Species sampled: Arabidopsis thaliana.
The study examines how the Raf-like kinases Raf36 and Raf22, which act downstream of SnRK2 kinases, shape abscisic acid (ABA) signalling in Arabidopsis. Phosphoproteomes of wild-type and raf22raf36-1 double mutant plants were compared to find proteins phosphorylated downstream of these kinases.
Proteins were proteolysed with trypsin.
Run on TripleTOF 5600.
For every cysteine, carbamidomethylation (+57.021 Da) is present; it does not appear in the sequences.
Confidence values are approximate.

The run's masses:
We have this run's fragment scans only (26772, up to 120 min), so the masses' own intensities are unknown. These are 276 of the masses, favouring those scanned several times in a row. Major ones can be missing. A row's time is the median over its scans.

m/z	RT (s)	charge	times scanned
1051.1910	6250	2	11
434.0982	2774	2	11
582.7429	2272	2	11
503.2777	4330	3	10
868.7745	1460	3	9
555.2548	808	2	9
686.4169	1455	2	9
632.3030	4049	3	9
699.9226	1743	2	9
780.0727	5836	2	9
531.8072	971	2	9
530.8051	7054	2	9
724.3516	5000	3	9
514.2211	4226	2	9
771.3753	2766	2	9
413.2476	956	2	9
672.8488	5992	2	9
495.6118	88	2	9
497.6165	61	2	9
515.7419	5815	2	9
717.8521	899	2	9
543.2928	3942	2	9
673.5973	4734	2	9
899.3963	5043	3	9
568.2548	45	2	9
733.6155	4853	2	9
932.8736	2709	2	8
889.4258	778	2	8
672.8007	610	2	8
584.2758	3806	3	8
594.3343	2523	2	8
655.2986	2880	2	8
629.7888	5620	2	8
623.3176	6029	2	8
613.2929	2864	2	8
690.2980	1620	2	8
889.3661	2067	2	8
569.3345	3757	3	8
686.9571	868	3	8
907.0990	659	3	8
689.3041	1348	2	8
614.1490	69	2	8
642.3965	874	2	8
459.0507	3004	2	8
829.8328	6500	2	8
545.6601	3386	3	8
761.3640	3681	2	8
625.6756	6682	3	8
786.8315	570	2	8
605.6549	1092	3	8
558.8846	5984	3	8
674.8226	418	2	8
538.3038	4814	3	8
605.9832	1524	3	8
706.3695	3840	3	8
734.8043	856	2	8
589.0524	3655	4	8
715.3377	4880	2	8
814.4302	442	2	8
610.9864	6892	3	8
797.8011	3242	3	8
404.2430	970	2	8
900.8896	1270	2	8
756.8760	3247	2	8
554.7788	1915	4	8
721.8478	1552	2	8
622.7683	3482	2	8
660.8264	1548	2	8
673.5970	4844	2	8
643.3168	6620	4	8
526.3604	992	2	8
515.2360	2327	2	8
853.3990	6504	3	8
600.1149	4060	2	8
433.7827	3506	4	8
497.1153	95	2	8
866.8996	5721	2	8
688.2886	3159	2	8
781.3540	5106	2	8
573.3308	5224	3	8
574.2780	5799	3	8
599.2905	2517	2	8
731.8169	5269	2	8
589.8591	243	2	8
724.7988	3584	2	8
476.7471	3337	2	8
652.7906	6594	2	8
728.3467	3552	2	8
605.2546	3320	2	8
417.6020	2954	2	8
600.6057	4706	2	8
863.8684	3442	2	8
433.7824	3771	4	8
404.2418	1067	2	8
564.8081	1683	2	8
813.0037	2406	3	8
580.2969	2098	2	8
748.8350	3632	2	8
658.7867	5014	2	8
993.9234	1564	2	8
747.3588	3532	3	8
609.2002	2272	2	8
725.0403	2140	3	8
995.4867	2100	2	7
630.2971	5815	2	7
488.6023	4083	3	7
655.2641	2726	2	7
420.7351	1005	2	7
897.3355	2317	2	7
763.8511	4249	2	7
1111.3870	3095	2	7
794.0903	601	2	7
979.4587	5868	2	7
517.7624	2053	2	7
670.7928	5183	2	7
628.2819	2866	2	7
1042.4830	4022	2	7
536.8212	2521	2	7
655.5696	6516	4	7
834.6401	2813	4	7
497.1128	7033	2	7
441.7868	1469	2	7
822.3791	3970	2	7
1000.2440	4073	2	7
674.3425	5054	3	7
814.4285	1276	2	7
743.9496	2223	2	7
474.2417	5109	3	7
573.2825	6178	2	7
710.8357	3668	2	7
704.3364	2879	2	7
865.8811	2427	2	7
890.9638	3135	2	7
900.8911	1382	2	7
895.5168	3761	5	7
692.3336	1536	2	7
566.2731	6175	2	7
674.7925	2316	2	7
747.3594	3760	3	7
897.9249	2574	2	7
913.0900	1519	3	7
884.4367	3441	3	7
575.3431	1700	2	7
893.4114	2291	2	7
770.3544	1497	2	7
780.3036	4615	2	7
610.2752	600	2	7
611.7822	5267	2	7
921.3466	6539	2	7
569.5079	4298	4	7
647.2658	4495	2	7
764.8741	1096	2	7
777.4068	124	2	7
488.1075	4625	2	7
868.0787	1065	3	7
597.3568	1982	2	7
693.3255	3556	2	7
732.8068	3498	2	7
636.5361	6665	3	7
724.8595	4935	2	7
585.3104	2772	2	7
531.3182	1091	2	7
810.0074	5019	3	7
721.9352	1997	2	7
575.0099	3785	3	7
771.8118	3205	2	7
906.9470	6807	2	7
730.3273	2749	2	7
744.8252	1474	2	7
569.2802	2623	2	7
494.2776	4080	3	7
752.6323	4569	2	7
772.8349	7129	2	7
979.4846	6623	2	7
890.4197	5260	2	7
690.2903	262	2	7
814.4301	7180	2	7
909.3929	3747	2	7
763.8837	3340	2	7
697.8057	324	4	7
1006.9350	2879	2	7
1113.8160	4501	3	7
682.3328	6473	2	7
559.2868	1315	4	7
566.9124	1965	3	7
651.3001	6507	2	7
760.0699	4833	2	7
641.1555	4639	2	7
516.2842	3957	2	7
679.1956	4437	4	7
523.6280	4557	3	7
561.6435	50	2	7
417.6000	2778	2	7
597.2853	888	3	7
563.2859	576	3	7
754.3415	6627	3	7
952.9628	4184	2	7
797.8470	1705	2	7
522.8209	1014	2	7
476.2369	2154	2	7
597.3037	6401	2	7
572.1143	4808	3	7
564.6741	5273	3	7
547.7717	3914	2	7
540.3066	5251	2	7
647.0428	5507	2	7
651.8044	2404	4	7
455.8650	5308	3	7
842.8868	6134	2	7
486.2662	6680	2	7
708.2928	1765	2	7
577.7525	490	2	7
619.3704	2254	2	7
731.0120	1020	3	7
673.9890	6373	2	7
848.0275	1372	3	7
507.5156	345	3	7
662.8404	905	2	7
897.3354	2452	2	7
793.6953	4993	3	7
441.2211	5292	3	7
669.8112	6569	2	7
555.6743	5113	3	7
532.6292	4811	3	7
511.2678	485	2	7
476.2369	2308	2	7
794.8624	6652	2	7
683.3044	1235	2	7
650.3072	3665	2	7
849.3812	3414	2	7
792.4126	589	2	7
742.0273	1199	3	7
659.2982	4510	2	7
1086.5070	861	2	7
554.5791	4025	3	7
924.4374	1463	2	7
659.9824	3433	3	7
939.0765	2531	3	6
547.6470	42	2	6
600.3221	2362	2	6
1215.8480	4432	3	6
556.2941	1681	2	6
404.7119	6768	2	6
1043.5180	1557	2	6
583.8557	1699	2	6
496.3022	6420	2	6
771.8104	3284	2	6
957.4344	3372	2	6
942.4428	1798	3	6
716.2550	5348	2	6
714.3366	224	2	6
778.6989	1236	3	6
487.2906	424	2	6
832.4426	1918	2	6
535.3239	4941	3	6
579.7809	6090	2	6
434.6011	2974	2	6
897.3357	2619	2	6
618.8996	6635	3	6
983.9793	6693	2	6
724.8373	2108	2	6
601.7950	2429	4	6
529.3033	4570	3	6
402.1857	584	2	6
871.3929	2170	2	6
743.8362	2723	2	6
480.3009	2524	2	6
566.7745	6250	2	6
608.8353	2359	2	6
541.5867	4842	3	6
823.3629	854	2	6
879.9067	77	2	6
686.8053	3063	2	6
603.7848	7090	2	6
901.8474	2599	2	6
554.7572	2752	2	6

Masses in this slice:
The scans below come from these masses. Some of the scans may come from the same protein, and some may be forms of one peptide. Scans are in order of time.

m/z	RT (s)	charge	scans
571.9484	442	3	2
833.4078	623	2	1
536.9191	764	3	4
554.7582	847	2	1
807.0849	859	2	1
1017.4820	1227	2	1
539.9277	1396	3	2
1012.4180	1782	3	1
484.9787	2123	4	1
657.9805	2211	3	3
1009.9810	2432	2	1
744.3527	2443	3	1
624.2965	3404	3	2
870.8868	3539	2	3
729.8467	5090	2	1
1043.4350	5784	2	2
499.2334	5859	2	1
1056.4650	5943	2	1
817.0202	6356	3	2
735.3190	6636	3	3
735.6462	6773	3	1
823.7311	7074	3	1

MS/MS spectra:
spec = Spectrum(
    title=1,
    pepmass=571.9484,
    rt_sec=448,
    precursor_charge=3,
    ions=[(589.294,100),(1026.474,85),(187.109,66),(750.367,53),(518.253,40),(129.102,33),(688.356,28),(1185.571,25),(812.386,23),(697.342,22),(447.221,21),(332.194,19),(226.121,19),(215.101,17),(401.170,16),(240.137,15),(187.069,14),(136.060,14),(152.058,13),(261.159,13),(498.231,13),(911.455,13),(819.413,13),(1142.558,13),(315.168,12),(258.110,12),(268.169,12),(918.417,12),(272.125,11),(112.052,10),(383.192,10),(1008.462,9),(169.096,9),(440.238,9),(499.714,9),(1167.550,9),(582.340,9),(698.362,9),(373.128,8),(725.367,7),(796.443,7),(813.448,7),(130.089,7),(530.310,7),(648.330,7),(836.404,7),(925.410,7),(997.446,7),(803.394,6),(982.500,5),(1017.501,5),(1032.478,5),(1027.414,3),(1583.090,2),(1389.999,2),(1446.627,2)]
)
Peak identities: 261.159 (y2) | 332.194 (y3) | 447.221 (y4) | 518.253 (y5) | 589.294 (y6) | 688.356 (y7) | 803.394 (y8) | 918.417 (y9) | 1017.501 (y10) | 1185.571 (y12) | 750.367 (y15++) | 215.101 (b2) | 272.125 (b3) | 401.170 (b4) | 697.342 (b7) | 911.455 (b9) | 1026.474 (b10) | 129.102 (y1-H2O) | 315.168 (y3-NH3) | 1167.550 (y12-H2O) | 648.330 (y13-H2O++) | 1008.462 (b10-H2O) | 187.109 (a2) | 169.096 (internal PA) | 187.069 (internal GE) | 258.110 (internal AAD) | 383.192 (internal PAVD)
Proposed sequence: DVGEKPAVDDVAADANK (very high)
Protein: RGG repeats nuclear RNA binding protein A (RGGA, O23523)

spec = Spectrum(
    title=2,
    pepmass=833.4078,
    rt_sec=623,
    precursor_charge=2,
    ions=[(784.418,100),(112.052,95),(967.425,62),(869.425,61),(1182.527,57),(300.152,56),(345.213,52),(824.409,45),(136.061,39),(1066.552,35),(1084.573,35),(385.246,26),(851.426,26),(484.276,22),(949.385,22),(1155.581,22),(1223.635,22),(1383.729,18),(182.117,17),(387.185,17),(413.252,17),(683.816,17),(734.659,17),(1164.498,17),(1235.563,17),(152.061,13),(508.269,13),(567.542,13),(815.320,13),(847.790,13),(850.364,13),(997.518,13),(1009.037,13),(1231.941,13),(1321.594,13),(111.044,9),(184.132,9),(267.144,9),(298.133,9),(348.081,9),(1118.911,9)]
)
Peak identities: 345.213 (y3) | 967.425 (y9) | 1182.527 (y11) | 300.152 (b3) | 484.276 (b5) | 1321.594 (b13) | 869.425 (y9-H3PO4) | 949.385 (y9-H2O) | 997.518 (y10-H3PO4) | 1084.573 (y11-H3PO4) | 1155.581 (y12-H3PO4) | 1235.563 (y12-H2O) | 1383.729 (y14-H3PO4) | 1066.552 (b11-NH3) | 1223.635 (b13-H3PO4) | 784.418 (prec-H3PO4++) | 824.409 (prec-H2O++) | 387.185 (internal DLAS)
Proposed sequence: ALDLASKPEGTGT[+79.9663]PTK (low) / ALDLASKPEGT[+79.9663]GTPTK (very low)
Protein: Uncharacterized protein At2g37660, chloroplastic (At2g37660, O80934)

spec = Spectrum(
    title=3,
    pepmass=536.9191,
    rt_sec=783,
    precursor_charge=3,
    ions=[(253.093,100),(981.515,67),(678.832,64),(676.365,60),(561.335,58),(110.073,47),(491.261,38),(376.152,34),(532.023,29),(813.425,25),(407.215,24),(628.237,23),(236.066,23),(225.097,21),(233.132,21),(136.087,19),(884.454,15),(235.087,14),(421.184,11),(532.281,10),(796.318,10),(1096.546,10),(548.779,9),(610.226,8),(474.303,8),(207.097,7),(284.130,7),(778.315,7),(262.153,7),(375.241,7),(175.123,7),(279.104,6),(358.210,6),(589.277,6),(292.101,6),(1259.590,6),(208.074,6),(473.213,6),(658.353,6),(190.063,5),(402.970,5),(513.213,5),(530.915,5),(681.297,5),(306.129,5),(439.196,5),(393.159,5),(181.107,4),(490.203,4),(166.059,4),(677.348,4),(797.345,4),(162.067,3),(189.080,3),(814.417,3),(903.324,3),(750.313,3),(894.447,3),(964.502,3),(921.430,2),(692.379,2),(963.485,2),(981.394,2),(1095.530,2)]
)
Peak identities: 262.153 (y2) | 375.241 (y3) | 474.303 (y4) | 561.335 (y5) | 676.365 (y6) | 813.425 (y7) | 407.215 (y7++) | 884.454 (y8) | 981.515 (y9) | 491.261 (y9++) | 1096.546 (y10) | 548.779 (y10++) | 1259.590 (y11) | 678.832 (y12++) | 253.093 (b2) | 513.213 (b4) | 628.237 (b5) | 796.318 (b7) | 358.210 (y3-NH3) | 658.353 (y6-H2O) | 963.485 (y9-H2O) | 964.502 (y9-NH3) | 235.087 (b2-H2O) | 610.226 (b5-H2O) | 778.315 (b7-H2O) | 225.097 (a2) | 530.915 (prec-H2O+++) | 376.152 (internal PYD) | 421.184 (internal DPAH) | 439.196 (internal HDSV) | 681.297 (internal PYDPAH) | 110.073 (Imm-H)
Proposed sequence: DHPYDPAHDSVLSR (very high)
Protein: V-type proton ATPase subunit F (VHA-F, Q9ZQX4)

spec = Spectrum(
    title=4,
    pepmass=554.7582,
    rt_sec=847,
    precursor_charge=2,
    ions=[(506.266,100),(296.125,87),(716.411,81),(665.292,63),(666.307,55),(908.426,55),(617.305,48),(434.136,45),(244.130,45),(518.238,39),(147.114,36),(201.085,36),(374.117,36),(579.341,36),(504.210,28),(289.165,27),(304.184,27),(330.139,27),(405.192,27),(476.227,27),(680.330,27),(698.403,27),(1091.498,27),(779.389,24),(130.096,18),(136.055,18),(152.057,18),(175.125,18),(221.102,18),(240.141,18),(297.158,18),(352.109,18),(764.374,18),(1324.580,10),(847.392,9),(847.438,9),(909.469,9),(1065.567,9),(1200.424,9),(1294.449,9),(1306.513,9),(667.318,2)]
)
Peak identities: none
Proposed sequence: unidentified

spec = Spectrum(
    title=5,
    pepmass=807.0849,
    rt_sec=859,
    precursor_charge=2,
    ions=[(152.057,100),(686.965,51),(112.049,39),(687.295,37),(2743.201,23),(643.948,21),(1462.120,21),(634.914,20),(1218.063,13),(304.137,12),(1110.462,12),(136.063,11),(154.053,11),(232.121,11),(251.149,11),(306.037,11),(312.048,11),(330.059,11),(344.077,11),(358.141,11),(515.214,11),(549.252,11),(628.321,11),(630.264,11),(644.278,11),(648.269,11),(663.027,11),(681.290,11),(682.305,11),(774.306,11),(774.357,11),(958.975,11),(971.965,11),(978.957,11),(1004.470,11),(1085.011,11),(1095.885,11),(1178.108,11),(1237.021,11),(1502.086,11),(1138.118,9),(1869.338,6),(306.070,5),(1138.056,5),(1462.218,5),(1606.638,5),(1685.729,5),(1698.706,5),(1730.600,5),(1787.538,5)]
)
Peak identities: none
Proposed sequence: none found

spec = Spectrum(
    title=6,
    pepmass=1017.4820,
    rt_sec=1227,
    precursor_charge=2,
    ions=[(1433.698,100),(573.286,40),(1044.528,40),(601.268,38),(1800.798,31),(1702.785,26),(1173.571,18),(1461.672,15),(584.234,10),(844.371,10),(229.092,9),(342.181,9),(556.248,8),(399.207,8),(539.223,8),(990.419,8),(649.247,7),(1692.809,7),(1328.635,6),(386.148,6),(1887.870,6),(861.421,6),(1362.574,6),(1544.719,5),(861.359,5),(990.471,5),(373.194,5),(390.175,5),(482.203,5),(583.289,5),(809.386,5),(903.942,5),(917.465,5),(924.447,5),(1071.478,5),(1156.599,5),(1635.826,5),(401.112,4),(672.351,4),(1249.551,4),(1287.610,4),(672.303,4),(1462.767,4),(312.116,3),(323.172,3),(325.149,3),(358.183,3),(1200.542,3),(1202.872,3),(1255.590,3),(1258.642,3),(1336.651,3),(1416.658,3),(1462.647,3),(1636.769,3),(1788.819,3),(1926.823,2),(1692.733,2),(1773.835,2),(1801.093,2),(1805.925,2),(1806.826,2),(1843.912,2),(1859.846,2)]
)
Peak identities: 573.286 (y5) | 672.351 (y6) | 1044.528 (y9) | 1173.571 (y10) | 1336.651 (y11) | 1433.698 (y12) | 1692.809 (y14) | 229.092 (b2) | 342.181 (b3) | 601.268 (b5) | 990.419 (b8) | 1461.672 (b12) | 1788.819 (b15) | 1887.870 (b16) | 1416.658 (y12-NH3) | 809.386 (y13-H2O++) | 325.149 (b3-NH3) | 844.371 (b7-NH3) | 1859.846 (a16)
Proposed sequence: NNLGW[+15.9949]PYEPFQVPDDVK (moderate)
Protein: Transketolase-1, chloroplastic (TKL-1, Q8RWV0), if the peptide is right

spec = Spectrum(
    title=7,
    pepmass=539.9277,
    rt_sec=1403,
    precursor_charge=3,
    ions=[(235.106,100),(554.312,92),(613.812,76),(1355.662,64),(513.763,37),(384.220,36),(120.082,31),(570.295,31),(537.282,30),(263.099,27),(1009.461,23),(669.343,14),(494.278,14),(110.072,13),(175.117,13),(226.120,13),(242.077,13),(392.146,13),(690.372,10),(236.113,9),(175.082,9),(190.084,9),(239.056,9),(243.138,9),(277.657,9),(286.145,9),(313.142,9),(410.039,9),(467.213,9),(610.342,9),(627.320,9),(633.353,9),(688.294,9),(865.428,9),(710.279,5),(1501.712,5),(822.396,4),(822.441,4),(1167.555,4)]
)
Peak identities: 175.117 (y1) | 554.312 (y5) | 277.657 (y5++) | 384.220 (y7++) | 513.763 (y10++) | 570.295 (y11++) | 613.812 (y12++) | 1355.662 (y13) | 263.099 (b2) | 392.146 (b3) | 537.282 (y5-NH3) | 865.428 (y8-NH3) | 1009.461 (y10-NH3) | 669.343 (y13-H2O++) | 235.106 (a2) | 226.120 (internal PQ) | 120.082 (Imm-F)
Proposed sequence: DFESLGSDGRPGPQR (very high)
Protein: RNA-binding protein Y14 (Y14, F4I9J7)

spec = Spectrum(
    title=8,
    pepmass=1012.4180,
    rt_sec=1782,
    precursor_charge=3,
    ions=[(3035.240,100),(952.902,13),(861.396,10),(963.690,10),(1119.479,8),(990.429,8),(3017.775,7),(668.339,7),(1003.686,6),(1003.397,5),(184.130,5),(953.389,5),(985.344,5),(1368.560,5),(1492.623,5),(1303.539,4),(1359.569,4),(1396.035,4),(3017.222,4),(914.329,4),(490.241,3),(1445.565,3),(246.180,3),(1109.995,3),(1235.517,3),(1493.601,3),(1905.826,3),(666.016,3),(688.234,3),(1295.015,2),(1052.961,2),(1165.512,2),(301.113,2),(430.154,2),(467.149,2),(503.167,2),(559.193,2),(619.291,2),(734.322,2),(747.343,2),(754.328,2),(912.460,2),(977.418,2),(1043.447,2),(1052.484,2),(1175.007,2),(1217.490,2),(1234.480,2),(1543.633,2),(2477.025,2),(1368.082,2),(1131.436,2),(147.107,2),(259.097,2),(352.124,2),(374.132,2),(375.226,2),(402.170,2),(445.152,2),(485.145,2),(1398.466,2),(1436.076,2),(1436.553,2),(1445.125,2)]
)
Peak identities: 246.180 (y2) | 375.226 (y3) | 619.291 (y5) | 747.343 (y6) | 861.396 (y7) | 990.429 (y8) | 1119.479 (y9) | 952.902 (y16++) | 1052.484 (y18++) | 1109.995 (y19++) | 2477.025 (y21) | 1303.539 (y22++) | 1368.082 (y23++) | 301.113 (b3) | 430.154 (b4) | 559.193 (b5) | 688.234 (b6) | 1131.436 (b10) | 1543.633 (b14) | 1217.490 (y10-NH3) | 1043.447 (y18-H2O++) | 1165.512 (y20-H2O++) | 1295.015 (y22-NH3++) | 1359.569 (y23-NH3++) | 985.344 (b9-H2O) | 1436.076 (b25-H2O++) | 1436.553 (b25-NH3++) | 445.152 (internal EEDA)
Proposed sequence: GDQEEEEDAKPDSLEEDEENQEDEVK (very high)
Protein: Protein HEAT INTOLERANT 4 (HIT4, A2RVJ8)

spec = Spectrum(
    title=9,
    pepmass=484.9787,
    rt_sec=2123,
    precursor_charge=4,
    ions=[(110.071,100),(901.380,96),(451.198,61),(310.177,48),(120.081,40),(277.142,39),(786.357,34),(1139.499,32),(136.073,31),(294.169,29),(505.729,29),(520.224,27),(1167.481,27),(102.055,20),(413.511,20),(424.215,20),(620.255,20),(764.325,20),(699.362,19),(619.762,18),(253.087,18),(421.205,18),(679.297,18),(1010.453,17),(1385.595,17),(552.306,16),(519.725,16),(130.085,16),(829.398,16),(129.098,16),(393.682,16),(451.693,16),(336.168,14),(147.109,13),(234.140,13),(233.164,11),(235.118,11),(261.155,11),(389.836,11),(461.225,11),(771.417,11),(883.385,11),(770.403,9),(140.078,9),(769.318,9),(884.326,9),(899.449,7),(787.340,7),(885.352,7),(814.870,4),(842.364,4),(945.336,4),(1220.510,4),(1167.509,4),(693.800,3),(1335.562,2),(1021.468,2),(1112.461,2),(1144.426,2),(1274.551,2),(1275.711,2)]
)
Peak identities: 310.177 (y2) | 552.306 (y4) | 699.362 (y5) | 770.403 (y6) | 899.449 (y7) | 294.169 (b2) | 336.168 (b5++) | 786.357 (b6) | 393.682 (b6++) | 901.380 (b7) | 451.198 (b7++) | 519.725 (b8++) | 1167.481 (b9) | 389.836 (b9+++) | 619.762 (b10++) | 413.511 (b10+++) | 1385.595 (b11) | 130.085 (y1-NH3) | 421.205 (y3-H2O) | 277.142 (b2-NH3) | 424.215 (b3-NH3) | 769.318 (b6-NH3) | 883.385 (b7-H2O) | 1220.510 (b10-H2O) | 102.055 (Imm-E) | 110.071 (Imm-H) | 120.081 (Imm-F) | 136.073 (Imm-Y)
Proposed sequence: HRFETDDHEAFIEYK (very high)
Protein: hypothetical protein (AT9943_LOCUS1897, A0A7G2DV77)

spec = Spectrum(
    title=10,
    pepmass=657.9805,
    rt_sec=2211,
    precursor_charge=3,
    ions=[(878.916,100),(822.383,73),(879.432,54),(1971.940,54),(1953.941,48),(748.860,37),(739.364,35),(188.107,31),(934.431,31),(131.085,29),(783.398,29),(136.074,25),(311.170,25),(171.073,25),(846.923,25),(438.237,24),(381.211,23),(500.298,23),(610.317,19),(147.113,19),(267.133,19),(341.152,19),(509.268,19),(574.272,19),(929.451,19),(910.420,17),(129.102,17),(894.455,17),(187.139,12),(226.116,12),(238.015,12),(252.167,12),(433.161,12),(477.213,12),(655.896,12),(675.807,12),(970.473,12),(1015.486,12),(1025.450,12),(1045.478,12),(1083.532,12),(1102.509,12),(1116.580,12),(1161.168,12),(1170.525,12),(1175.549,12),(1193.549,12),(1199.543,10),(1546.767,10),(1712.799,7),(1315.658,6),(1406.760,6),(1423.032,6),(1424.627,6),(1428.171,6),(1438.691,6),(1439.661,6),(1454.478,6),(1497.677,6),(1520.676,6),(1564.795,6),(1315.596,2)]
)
Peak identities: 147.113 (y1) | 381.211 (y3) | 438.237 (y4) | 509.268 (y5) | 610.317 (y6) | 739.364 (y7) | 910.420 (y9) | 1025.450 (y10) | 1193.549 (y12) | 748.860 (y14++) | 822.383 (y15++) | 878.916 (y16++) | 929.451 (y17++) | 129.102 (y1-H2O) | 1175.549 (y12-H2O) | 846.923 (y16-CH4SO++) | 311.170 (b3-H2O) | 1045.478 (b9-NH3) | 1102.509 (b10-NH3) | 188.107 (a2) | 136.074 (Imm-Y)
Proposed sequence: NTLM[+15.9949]FRPADGNETAGAYK (very high)
Protein: Transketolase-1, chloroplastic (TKL-1, Q8RWV0)

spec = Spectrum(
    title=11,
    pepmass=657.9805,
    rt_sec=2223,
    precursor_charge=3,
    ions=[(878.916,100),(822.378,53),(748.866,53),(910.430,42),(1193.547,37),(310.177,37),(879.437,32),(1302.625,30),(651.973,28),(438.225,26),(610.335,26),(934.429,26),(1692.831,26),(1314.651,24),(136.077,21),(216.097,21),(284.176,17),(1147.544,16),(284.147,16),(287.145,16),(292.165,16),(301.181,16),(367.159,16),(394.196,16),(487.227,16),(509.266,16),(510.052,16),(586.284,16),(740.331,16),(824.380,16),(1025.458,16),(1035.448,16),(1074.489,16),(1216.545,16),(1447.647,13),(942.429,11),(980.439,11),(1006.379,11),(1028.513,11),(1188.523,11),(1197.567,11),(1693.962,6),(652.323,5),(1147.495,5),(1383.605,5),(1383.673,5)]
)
The same precursor as scan 10 and at about the same time. The peaks in common include scan 10's y5, y9, y10, y12, y14++, y15++ and y16++.
Peak identities: 310.177 (y2) | 509.266 (y5) | 910.430 (y9) | 1025.458 (y10) | 1193.547 (y12) | 748.866 (y14++) | 822.378 (y15++) | 878.916 (y16++) | 586.284 (y16+++) | 216.097 (b2) | 292.165 (y2-H2O) | 1692.831 (y16-CH4SO) | 1216.545 (b11-NH3) | 301.181 (a3) | 651.973 (prec-H2O+++) | 136.077 (Imm-Y)
Proposed sequence: NTLM[+15.9949]FRPADGNETAGAYK (high)
Protein: Transketolase-1, chloroplastic (TKL-1, Q8RWV0)

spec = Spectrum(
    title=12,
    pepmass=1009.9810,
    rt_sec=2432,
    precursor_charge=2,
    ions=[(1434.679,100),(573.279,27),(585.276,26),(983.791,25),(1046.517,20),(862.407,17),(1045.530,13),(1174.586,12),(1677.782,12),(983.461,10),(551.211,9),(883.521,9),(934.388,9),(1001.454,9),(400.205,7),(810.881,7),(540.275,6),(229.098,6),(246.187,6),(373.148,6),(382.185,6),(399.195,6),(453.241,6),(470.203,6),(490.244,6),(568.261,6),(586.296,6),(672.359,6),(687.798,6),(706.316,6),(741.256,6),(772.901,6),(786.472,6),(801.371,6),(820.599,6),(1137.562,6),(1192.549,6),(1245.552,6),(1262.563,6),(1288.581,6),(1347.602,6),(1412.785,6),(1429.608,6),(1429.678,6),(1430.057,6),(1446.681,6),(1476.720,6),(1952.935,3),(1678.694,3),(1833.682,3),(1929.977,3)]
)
Peak identities: 573.279 (y5) | 672.359 (y6) | 1045.530 (y9) | 1174.586 (y10) | 1434.679 (y12) | 810.881 (y13++) | 1677.782 (y14) | 399.195 (b4) | 585.276 (b5) | 1347.602 (b11) | 1446.681 (b12) | 568.261 (b5-NH3) | 1001.454 (prec-NH3++)
Proposed sequence: NNLGWPYEPFQ[+0.9840]VPDDVK (high)
Protein: Transketolase-1, chloroplastic (TKL-1, Q8RWV0)

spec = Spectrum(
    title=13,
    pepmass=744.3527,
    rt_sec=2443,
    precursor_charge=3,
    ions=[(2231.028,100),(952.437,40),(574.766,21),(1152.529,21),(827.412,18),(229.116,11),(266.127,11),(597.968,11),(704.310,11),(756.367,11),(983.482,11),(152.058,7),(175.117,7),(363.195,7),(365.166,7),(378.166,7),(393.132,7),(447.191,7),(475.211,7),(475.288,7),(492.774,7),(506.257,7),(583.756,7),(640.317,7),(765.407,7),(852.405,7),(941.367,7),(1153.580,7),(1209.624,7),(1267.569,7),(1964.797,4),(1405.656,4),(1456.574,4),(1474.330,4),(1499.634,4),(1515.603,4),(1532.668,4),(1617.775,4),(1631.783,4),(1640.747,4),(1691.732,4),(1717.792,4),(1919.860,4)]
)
Peak identities: 506.257 (y6) | 952.437 (y10) | 1267.569 (y13) | 983.482 (y19++) | 266.127 (b2) | 756.367 (b6) | 827.412 (b7) | 583.756 (b10++) | 640.317 (b11++) | 574.766 (b10-H2O++) | 2231.028 (prec) | 378.166 (internal DYV) | 447.191 (internal PYAD)
Proposed sequence: HQIDYVAHDSLPYADSSGAGK (high)
Protein: Choline-phosphate cytidylyltransferase 1 (CCT1, Q9ZV56)

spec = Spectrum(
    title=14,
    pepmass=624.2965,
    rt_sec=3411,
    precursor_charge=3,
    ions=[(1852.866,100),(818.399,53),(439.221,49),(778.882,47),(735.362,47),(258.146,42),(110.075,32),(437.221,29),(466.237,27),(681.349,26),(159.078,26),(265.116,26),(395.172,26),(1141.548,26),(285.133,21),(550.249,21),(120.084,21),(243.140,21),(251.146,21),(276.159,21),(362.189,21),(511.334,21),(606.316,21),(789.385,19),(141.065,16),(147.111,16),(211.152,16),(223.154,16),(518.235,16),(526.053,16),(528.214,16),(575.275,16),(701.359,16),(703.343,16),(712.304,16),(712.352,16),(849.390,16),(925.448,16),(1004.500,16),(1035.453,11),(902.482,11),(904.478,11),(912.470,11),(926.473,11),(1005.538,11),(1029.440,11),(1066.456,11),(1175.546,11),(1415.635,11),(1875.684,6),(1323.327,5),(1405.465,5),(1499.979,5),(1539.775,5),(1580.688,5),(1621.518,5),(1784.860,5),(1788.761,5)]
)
Peak identities: 147.111 (y1) | 276.159 (y2) | 439.221 (y3) | 681.349 (y5) | 818.399 (y6) | 1004.500 (y7) | 1141.548 (y8) | 735.362 (y12++) | 778.882 (y13++) | 258.146 (y2-H2O) | 550.249 (y4-H2O) | 528.214 (b6-H2O) | 849.390 (b9-H2O) | 1035.453 (b10-H2O) | 518.235 (b10-H2O++) | 1415.635 (b13-NH3)
Proposed sequence: QEGSGSIAHWHLEYEK (moderate) / QGESGSIAHWHLEYEK (very low)

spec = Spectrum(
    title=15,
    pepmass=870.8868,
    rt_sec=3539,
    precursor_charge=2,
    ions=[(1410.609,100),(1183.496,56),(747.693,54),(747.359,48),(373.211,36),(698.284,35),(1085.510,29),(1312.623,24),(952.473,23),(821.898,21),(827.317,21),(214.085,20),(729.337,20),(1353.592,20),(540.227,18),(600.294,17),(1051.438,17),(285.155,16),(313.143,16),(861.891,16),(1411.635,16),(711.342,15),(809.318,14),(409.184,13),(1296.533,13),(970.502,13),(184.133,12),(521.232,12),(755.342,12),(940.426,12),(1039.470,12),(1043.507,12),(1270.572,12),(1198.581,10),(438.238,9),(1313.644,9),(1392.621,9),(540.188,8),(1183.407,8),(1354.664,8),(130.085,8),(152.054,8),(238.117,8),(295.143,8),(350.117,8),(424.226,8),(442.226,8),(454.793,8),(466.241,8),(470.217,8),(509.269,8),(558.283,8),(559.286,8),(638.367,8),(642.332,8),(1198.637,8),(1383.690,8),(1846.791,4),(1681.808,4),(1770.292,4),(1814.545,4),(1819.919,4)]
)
Peak identities: 373.211 (y3) | 698.284 (y6) | 827.317 (y7) | 1183.496 (y10) | 1353.592 (y12) | 1410.609 (y13) | 755.342 (y14++) | 558.283 (b7) | 1043.507 (b11) | 130.085 (y1-NH3) | 442.226 (y4-H3PO4) | 600.294 (y6-H3PO4) | 729.337 (y7-H3PO4) | 809.318 (y7-H2O) | 970.502 (y9-H3PO4) | 1051.438 (y9-NH3) | 1085.510 (y10-H3PO4) | 1198.581 (y11-H3PO4) | 1312.623 (y13-H3PO4) | 1392.621 (y13-H2O) | 214.085 (b3-H2O) | 1270.572 (b14-H3PO4) | 821.898 (prec-H3PO4++) | 861.891 (prec-H2O++)
Proposed sequence: GSSVGGLDQLESAS[+79.9663]PEK (very high)
Protein: Transcription factor GTE9 (GTE9, Q93YS6)

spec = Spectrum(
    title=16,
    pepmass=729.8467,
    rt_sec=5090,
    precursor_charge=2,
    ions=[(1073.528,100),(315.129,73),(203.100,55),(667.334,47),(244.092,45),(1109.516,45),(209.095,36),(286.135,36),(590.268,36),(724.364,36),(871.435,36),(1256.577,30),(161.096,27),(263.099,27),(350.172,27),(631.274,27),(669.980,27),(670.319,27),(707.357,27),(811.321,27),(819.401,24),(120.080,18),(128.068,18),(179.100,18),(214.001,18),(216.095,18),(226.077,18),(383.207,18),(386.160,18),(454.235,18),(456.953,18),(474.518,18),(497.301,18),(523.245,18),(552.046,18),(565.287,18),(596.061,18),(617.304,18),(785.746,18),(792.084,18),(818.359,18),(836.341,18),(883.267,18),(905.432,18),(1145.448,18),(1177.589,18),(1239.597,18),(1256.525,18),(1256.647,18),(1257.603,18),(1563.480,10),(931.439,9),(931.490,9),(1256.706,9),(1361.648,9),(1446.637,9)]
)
Peak identities: 203.100 (y2) | 350.172 (y3) | 905.432 (y9) | 1073.528 (y11) | 244.092 (b2) | 315.129 (b3) | 386.160 (b4) | 667.334 (b7) | 724.364 (b8) | 1109.516 (b12) | 1256.577 (b13) | 216.095 (a2) | 120.080 (Imm-F)
Proposed sequence: NEAAPAIGDAAQFPS (very high)
Protein: RGG repeats nuclear RNA binding protein A (RGGA, O23523)

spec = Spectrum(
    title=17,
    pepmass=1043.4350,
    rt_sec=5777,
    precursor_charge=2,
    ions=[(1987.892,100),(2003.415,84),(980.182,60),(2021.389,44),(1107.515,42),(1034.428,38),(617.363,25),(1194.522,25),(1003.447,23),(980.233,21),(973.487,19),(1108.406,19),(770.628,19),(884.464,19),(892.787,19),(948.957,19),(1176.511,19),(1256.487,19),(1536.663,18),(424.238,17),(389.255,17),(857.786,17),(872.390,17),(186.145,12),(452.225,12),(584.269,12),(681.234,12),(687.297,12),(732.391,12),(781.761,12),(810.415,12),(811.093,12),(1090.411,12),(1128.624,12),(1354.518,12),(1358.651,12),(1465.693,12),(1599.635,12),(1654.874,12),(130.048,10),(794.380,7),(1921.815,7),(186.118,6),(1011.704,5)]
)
Peak identities: 389.255 (y3) | 617.363 (y5) | 732.391 (y6) | 1107.515 (y9) | 1194.522 (y10) | 452.225 (b5) | 1108.406 (b10) | 1176.511 (y10-H2O) | 1536.663 (y13-H3PO4) | 1090.411 (b10-H2O) | 1256.487 (b12-H3PO4) | 1599.635 (b15-H3PO4) | 1034.428 (prec-H2O++)
Proposed sequence: AVGSHCS[+79.9663]LSEMDDLDLTR (moderate) / AVGSHCSLS[+79.9663]EMDDLDLTR (very low)
Protein: Alkaline/neutral invertase CINV1 (CINV1, Q9LQF2)

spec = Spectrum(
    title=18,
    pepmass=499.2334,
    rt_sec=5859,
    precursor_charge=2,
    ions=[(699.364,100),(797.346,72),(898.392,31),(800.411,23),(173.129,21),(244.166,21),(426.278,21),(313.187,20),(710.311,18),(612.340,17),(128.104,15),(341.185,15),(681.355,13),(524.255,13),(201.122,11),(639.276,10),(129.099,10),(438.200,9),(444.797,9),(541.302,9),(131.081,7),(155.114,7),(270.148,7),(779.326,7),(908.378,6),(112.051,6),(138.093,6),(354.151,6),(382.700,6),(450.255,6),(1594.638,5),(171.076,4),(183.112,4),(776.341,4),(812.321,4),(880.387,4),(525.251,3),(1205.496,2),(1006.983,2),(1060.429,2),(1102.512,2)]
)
Peak identities: 244.166 (y2) | 524.255 (y4) | 639.276 (y5) | 710.311 (y6) | 797.346 (y7) | 898.392 (y8) | 201.122 (b2) | 313.187 (y3-H3PO4) | 426.278 (y4-H3PO4) | 541.302 (y5-H3PO4) | 612.340 (y6-H3PO4) | 699.364 (y7-H3PO4) | 779.326 (y7-H2O) | 800.411 (y8-H3PO4) | 880.387 (y8-H2O) | 183.112 (b2-H2O) | 270.148 (b3-H2O) | 341.185 (b4-H2O) | 173.129 (a2)
Proposed sequence: VTSADLS[+79.9663]PK (very high)
Protein: Protein kinase domain-containing protein (At5g14720, A0A384KAM9)

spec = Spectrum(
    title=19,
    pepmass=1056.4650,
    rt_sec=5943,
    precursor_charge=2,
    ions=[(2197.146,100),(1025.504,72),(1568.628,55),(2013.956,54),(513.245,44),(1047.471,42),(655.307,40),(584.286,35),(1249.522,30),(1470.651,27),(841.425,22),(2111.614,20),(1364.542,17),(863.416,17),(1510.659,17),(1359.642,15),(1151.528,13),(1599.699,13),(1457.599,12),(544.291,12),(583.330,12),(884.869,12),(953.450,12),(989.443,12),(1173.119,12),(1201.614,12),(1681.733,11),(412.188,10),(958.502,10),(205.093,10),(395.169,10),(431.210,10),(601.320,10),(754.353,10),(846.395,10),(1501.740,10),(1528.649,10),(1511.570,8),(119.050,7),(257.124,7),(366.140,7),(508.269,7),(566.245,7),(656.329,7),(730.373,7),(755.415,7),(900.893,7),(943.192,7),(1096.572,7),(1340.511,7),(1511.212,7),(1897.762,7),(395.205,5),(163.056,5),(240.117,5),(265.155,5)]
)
Peak identities: 412.188 (y3) | 513.245 (y4) | 584.286 (y5) | 655.307 (y6) | 841.425 (y8) | 1025.504 (y10) | 1249.522 (y12) | 1364.542 (y13) | 1568.628 (y15) | 1681.733 (y16) | 884.869 (y17++) | 1897.762 (y18) | 431.210 (b4) | 544.291 (b5) | 601.320 (b6) | 863.416 (b8) | 1457.599 (b14) | 1528.649 (b15) | 1599.699 (b16) | 395.169 (y3-NH3) | 1151.528 (y12-H3PO4) | 1470.651 (y15-H3PO4) | 730.373 (b7-H2O) | 989.443 (b10-H3PO4) | 1359.642 (b14-H3PO4) | 1510.659 (b15-H2O) | 1501.740 (b16-H3PO4) | 1047.471 (prec-H2O++) | 257.124 (internal QQ)
Proposed sequence: TLESLGFDGS[+79.9663]PSSVAATQQH (very high)
Protein: AT-hook motif nuclear-localized protein 13 (AHL13, Q940I0)

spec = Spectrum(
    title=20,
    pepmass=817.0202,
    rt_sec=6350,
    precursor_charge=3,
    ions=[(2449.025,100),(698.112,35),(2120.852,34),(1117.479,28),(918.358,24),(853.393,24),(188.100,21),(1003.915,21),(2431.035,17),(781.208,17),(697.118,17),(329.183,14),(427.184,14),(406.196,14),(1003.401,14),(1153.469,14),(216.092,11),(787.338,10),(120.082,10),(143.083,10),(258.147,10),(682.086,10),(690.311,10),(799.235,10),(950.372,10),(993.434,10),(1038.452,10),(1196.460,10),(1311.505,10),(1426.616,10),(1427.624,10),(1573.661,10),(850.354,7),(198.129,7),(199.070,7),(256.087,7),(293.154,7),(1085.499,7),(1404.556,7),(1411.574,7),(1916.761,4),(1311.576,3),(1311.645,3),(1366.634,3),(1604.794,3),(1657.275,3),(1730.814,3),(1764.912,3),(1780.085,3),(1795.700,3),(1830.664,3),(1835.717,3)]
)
Peak identities: 853.393 (y7) | 1311.576 (y12) | 1426.616 (y13) | 1573.661 (y14) | 787.338 (y14++) | 1835.717 (y16) | 918.358 (y16++) | 2120.852 (y19) | 1117.479 (y20++) | 329.183 (b3) | 1411.574 (b13) | 199.070 (b2-NH3) | 427.184 (b4-NH3) | 188.100 (a2) | 2449.025 (prec) | 120.082 (Imm-F) | 1427.624 (y13 isotope)
Proposed sequence: NTLDGLDM[+15.9949]FDGTDGQYFHSGSR (high)
Protein: 1,4-alpha-glucan-branching enzyme 2-1, chloroplastic/amyloplastic (SBE2.1, O23647)

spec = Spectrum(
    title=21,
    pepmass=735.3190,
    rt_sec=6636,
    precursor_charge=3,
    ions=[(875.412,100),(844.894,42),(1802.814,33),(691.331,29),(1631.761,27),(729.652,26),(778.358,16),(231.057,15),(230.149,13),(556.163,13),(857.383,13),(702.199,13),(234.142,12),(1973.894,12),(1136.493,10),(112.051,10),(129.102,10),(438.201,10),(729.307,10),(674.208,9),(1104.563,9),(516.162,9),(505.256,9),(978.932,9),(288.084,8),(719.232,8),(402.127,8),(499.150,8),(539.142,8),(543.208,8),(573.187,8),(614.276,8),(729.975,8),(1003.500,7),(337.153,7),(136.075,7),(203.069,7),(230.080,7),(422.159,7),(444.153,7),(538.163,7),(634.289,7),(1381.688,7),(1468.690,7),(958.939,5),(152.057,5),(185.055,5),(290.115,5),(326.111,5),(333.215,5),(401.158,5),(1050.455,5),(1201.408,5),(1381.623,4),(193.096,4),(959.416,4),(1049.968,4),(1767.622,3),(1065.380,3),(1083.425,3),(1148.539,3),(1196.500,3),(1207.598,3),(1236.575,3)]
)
Peak identities: 234.142 (y2) | 333.215 (y3) | 505.256 (y5) | 691.331 (y7) | 778.358 (y8) | 875.412 (y9) | 438.201 (y9++) | 1003.500 (y10) | 1104.563 (y11) | 1468.690 (y15) | 1631.761 (y16) | 844.894 (y17++) | 1802.814 (y18) | 958.939 (y19++) | 1973.894 (y20) | 231.057 (b2) | 288.084 (b3) | 402.127 (b4) | 516.162 (b5) | 573.187 (b6) | 129.102 (y1-H2O) | 978.932 (y20-NH3++) | 499.150 (b5-NH3) | 556.163 (b6-NH3) | 719.232 (b7-NH3) | 203.069 (a2) | 729.307 (prec-H2O+++) | 729.652 (prec-NH3+++) | 230.149 (internal TK) | 543.208 (internal PSGEGD) | 136.075 (Imm-Y)
Proposed sequence: DDGNNGYSGGYTKPSGEGDVSK (very high)
Protein: RGG repeats nuclear RNA binding protein A (RGGA, O23523)

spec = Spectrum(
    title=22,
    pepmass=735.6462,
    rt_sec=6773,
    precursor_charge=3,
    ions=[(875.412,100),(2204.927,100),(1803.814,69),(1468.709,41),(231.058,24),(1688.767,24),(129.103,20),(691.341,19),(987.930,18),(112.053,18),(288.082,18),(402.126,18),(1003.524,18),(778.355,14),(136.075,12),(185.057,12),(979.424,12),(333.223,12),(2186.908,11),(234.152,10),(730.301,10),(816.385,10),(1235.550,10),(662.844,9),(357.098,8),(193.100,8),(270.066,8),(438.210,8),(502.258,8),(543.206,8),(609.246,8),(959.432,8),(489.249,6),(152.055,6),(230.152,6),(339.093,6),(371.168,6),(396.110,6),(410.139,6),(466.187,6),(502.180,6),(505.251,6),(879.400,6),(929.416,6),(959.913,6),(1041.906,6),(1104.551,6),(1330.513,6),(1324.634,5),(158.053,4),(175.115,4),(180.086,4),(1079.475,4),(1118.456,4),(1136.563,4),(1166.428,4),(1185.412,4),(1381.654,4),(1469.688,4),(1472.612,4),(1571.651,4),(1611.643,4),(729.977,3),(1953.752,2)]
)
Relative to scan 21, this peptide measures about 0.98 Da heavier. Recurring here: that scan's b2, b3, b4, y8, y9, y9++, y11 and y15. Moved by the same mass, divided by the ion's charge: that scan's y18 to 1803.814, y19++ to 959.432.
Peak identities: 778.355 (y8) | 875.412 (y9) | 438.210 (y9++) | 1003.524 (y10) | 502.258 (y10++) | 1104.551 (y11) | 1324.634 (y13) | 1381.654 (y14) | 691.341 (y14++) | 1468.709 (y15) | 816.385 (y16++) | 1688.767 (y17) | 1803.814 (y18) | 959.432 (y19++) | 987.930 (y20++) | 231.058 (b2) | 288.082 (b3) | 402.126 (b4) | 1330.513 (b13) | 1571.651 (b16) | 129.103 (y1-H2O) | 979.424 (y20-NH3++) | 1185.412 (b12-NH3) | 1953.752 (b20-H2O) | 729.977 (prec-NH3+++) | 2204.927 (prec) | 230.152 (internal TK) | 543.206 (internal PSGEGD) | 136.075 (Imm-Y)
Proposed sequence: DDGNN[+0.9840]GYSGGYTKPSGEGDVSK (high)
Protein: RGG repeats nuclear RNA binding protein A (RGGA, O23523)

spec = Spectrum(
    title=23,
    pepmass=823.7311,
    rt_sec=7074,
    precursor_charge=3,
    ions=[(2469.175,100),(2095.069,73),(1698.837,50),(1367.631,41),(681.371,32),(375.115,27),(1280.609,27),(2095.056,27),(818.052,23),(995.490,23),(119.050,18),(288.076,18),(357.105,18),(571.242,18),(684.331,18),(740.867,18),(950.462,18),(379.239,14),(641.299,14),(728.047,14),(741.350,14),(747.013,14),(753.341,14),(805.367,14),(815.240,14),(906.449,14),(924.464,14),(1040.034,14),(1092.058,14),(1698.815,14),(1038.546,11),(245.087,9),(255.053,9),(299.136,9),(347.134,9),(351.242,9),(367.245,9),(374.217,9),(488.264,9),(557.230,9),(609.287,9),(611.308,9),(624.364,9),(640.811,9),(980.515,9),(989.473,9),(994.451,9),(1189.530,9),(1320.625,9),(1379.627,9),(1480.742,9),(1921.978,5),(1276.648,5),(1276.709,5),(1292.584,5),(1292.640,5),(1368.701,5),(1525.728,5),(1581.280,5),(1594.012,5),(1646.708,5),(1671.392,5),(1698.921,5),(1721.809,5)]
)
Peak identities: 374.217 (y4) | 624.364 (y6) | 681.371 (y7) | 924.464 (y9) | 995.490 (y10) | 1280.609 (y13) | 640.811 (y13++) | 1367.631 (y14) | 684.331 (y14++) | 1480.742 (y15) | 740.867 (y15++) | 1698.837 (y17) | 906.449 (y18++) | 2095.069 (y21) | 375.115 (b4) | 571.242 (b6) | 989.473 (b10) | 357.105 (b4-H2O) | 753.341 (b8-H2O) | 818.052 (prec-NH3+++) | 2469.175 (prec)
Proposed sequence: DDGSPVSIFALSGNNAQDGHLAAGR (very high)
Protein: Kinase family with ARM repeat domain-containing protein (CTEXP, F4II29)

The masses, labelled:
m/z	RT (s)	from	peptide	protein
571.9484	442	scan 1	DVGEKPAVDDVAADANK	RGGA
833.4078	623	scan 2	ALDLASKPEGTGT[+79.9663]PTK (site uncertain)	At2g37660
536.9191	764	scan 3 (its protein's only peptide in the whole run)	DHPYDPAHDSVLSR	VHA-F (rests on one peptide)
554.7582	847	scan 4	not assigned	-
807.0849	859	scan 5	not assigned	-
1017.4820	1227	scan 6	NNLGW[+15.9949]PYEPFQVPDDVK (uncertain)	TKL-1, if the peptide is right
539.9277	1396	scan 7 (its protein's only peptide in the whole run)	DFESLGSDGRPGPQR	Y14 (rests on one peptide)
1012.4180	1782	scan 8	GDQEEEEDAKPDSLEEDEENQEDEVK	HIT4
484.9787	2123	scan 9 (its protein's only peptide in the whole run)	HRFETDDHEAFIEYK	hypothetical protein (A0A7G2DV77) (rests on one peptide)
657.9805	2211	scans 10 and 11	NTLM[+15.9949]FRPADGNETAGAYK	TKL-1
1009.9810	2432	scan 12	NNLGWPYEPFQ[+0.9840]VPDDVK	TKL-1
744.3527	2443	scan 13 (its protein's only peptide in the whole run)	HQIDYVAHDSLPYADSSGAGK	CCT1 (rests on one peptide)
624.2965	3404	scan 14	QEGSGSIAHWHLEYEK (uncertain)	-
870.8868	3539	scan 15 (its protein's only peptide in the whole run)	GSSVGGLDQLESAS[+79.9663]PEK	GTE9 (rests on one peptide)
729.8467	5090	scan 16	NEAAPAIGDAAQFPS	RGGA
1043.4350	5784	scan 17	AVGSHCS[+79.9663]LSEMDDLDLTR (site uncertain)	CINV1
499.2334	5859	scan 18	VTSADLS[+79.9663]PK	Protein kinase domain-containing protein (A0A384KAM9)
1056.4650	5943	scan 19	TLESLGFDGS[+79.9663]PSSVAATQQH	AHL13
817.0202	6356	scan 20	NTLDGLDM[+15.9949]FDGTDGQYFHSGSR	SBE2.1
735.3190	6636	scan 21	DDGNNGYSGGYTKPSGEGDVSK	RGGA
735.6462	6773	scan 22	DDGNN[+0.9840]GYSGGYTKPSGEGDVSK	RGGA
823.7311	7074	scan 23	DDGSPVSIFALSGNNAQDGHLAAGR	CTEXP

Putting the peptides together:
- Scans 1, 16, 21 and 22: 3 peptides of RGG repeats nuclear RNA binding protein A (RGGA, O23523). These scans cover residues 85-106, 195-211 and 337-351 of its 355 residues.
- Scans 10, 11 and 12: 2 peptides of Transketolase-1, chloroplastic (TKL-1, Q8RWV0). These scans cover residues 354-370 and 565-582 of its 741 residues. Scan 6 may belong here too.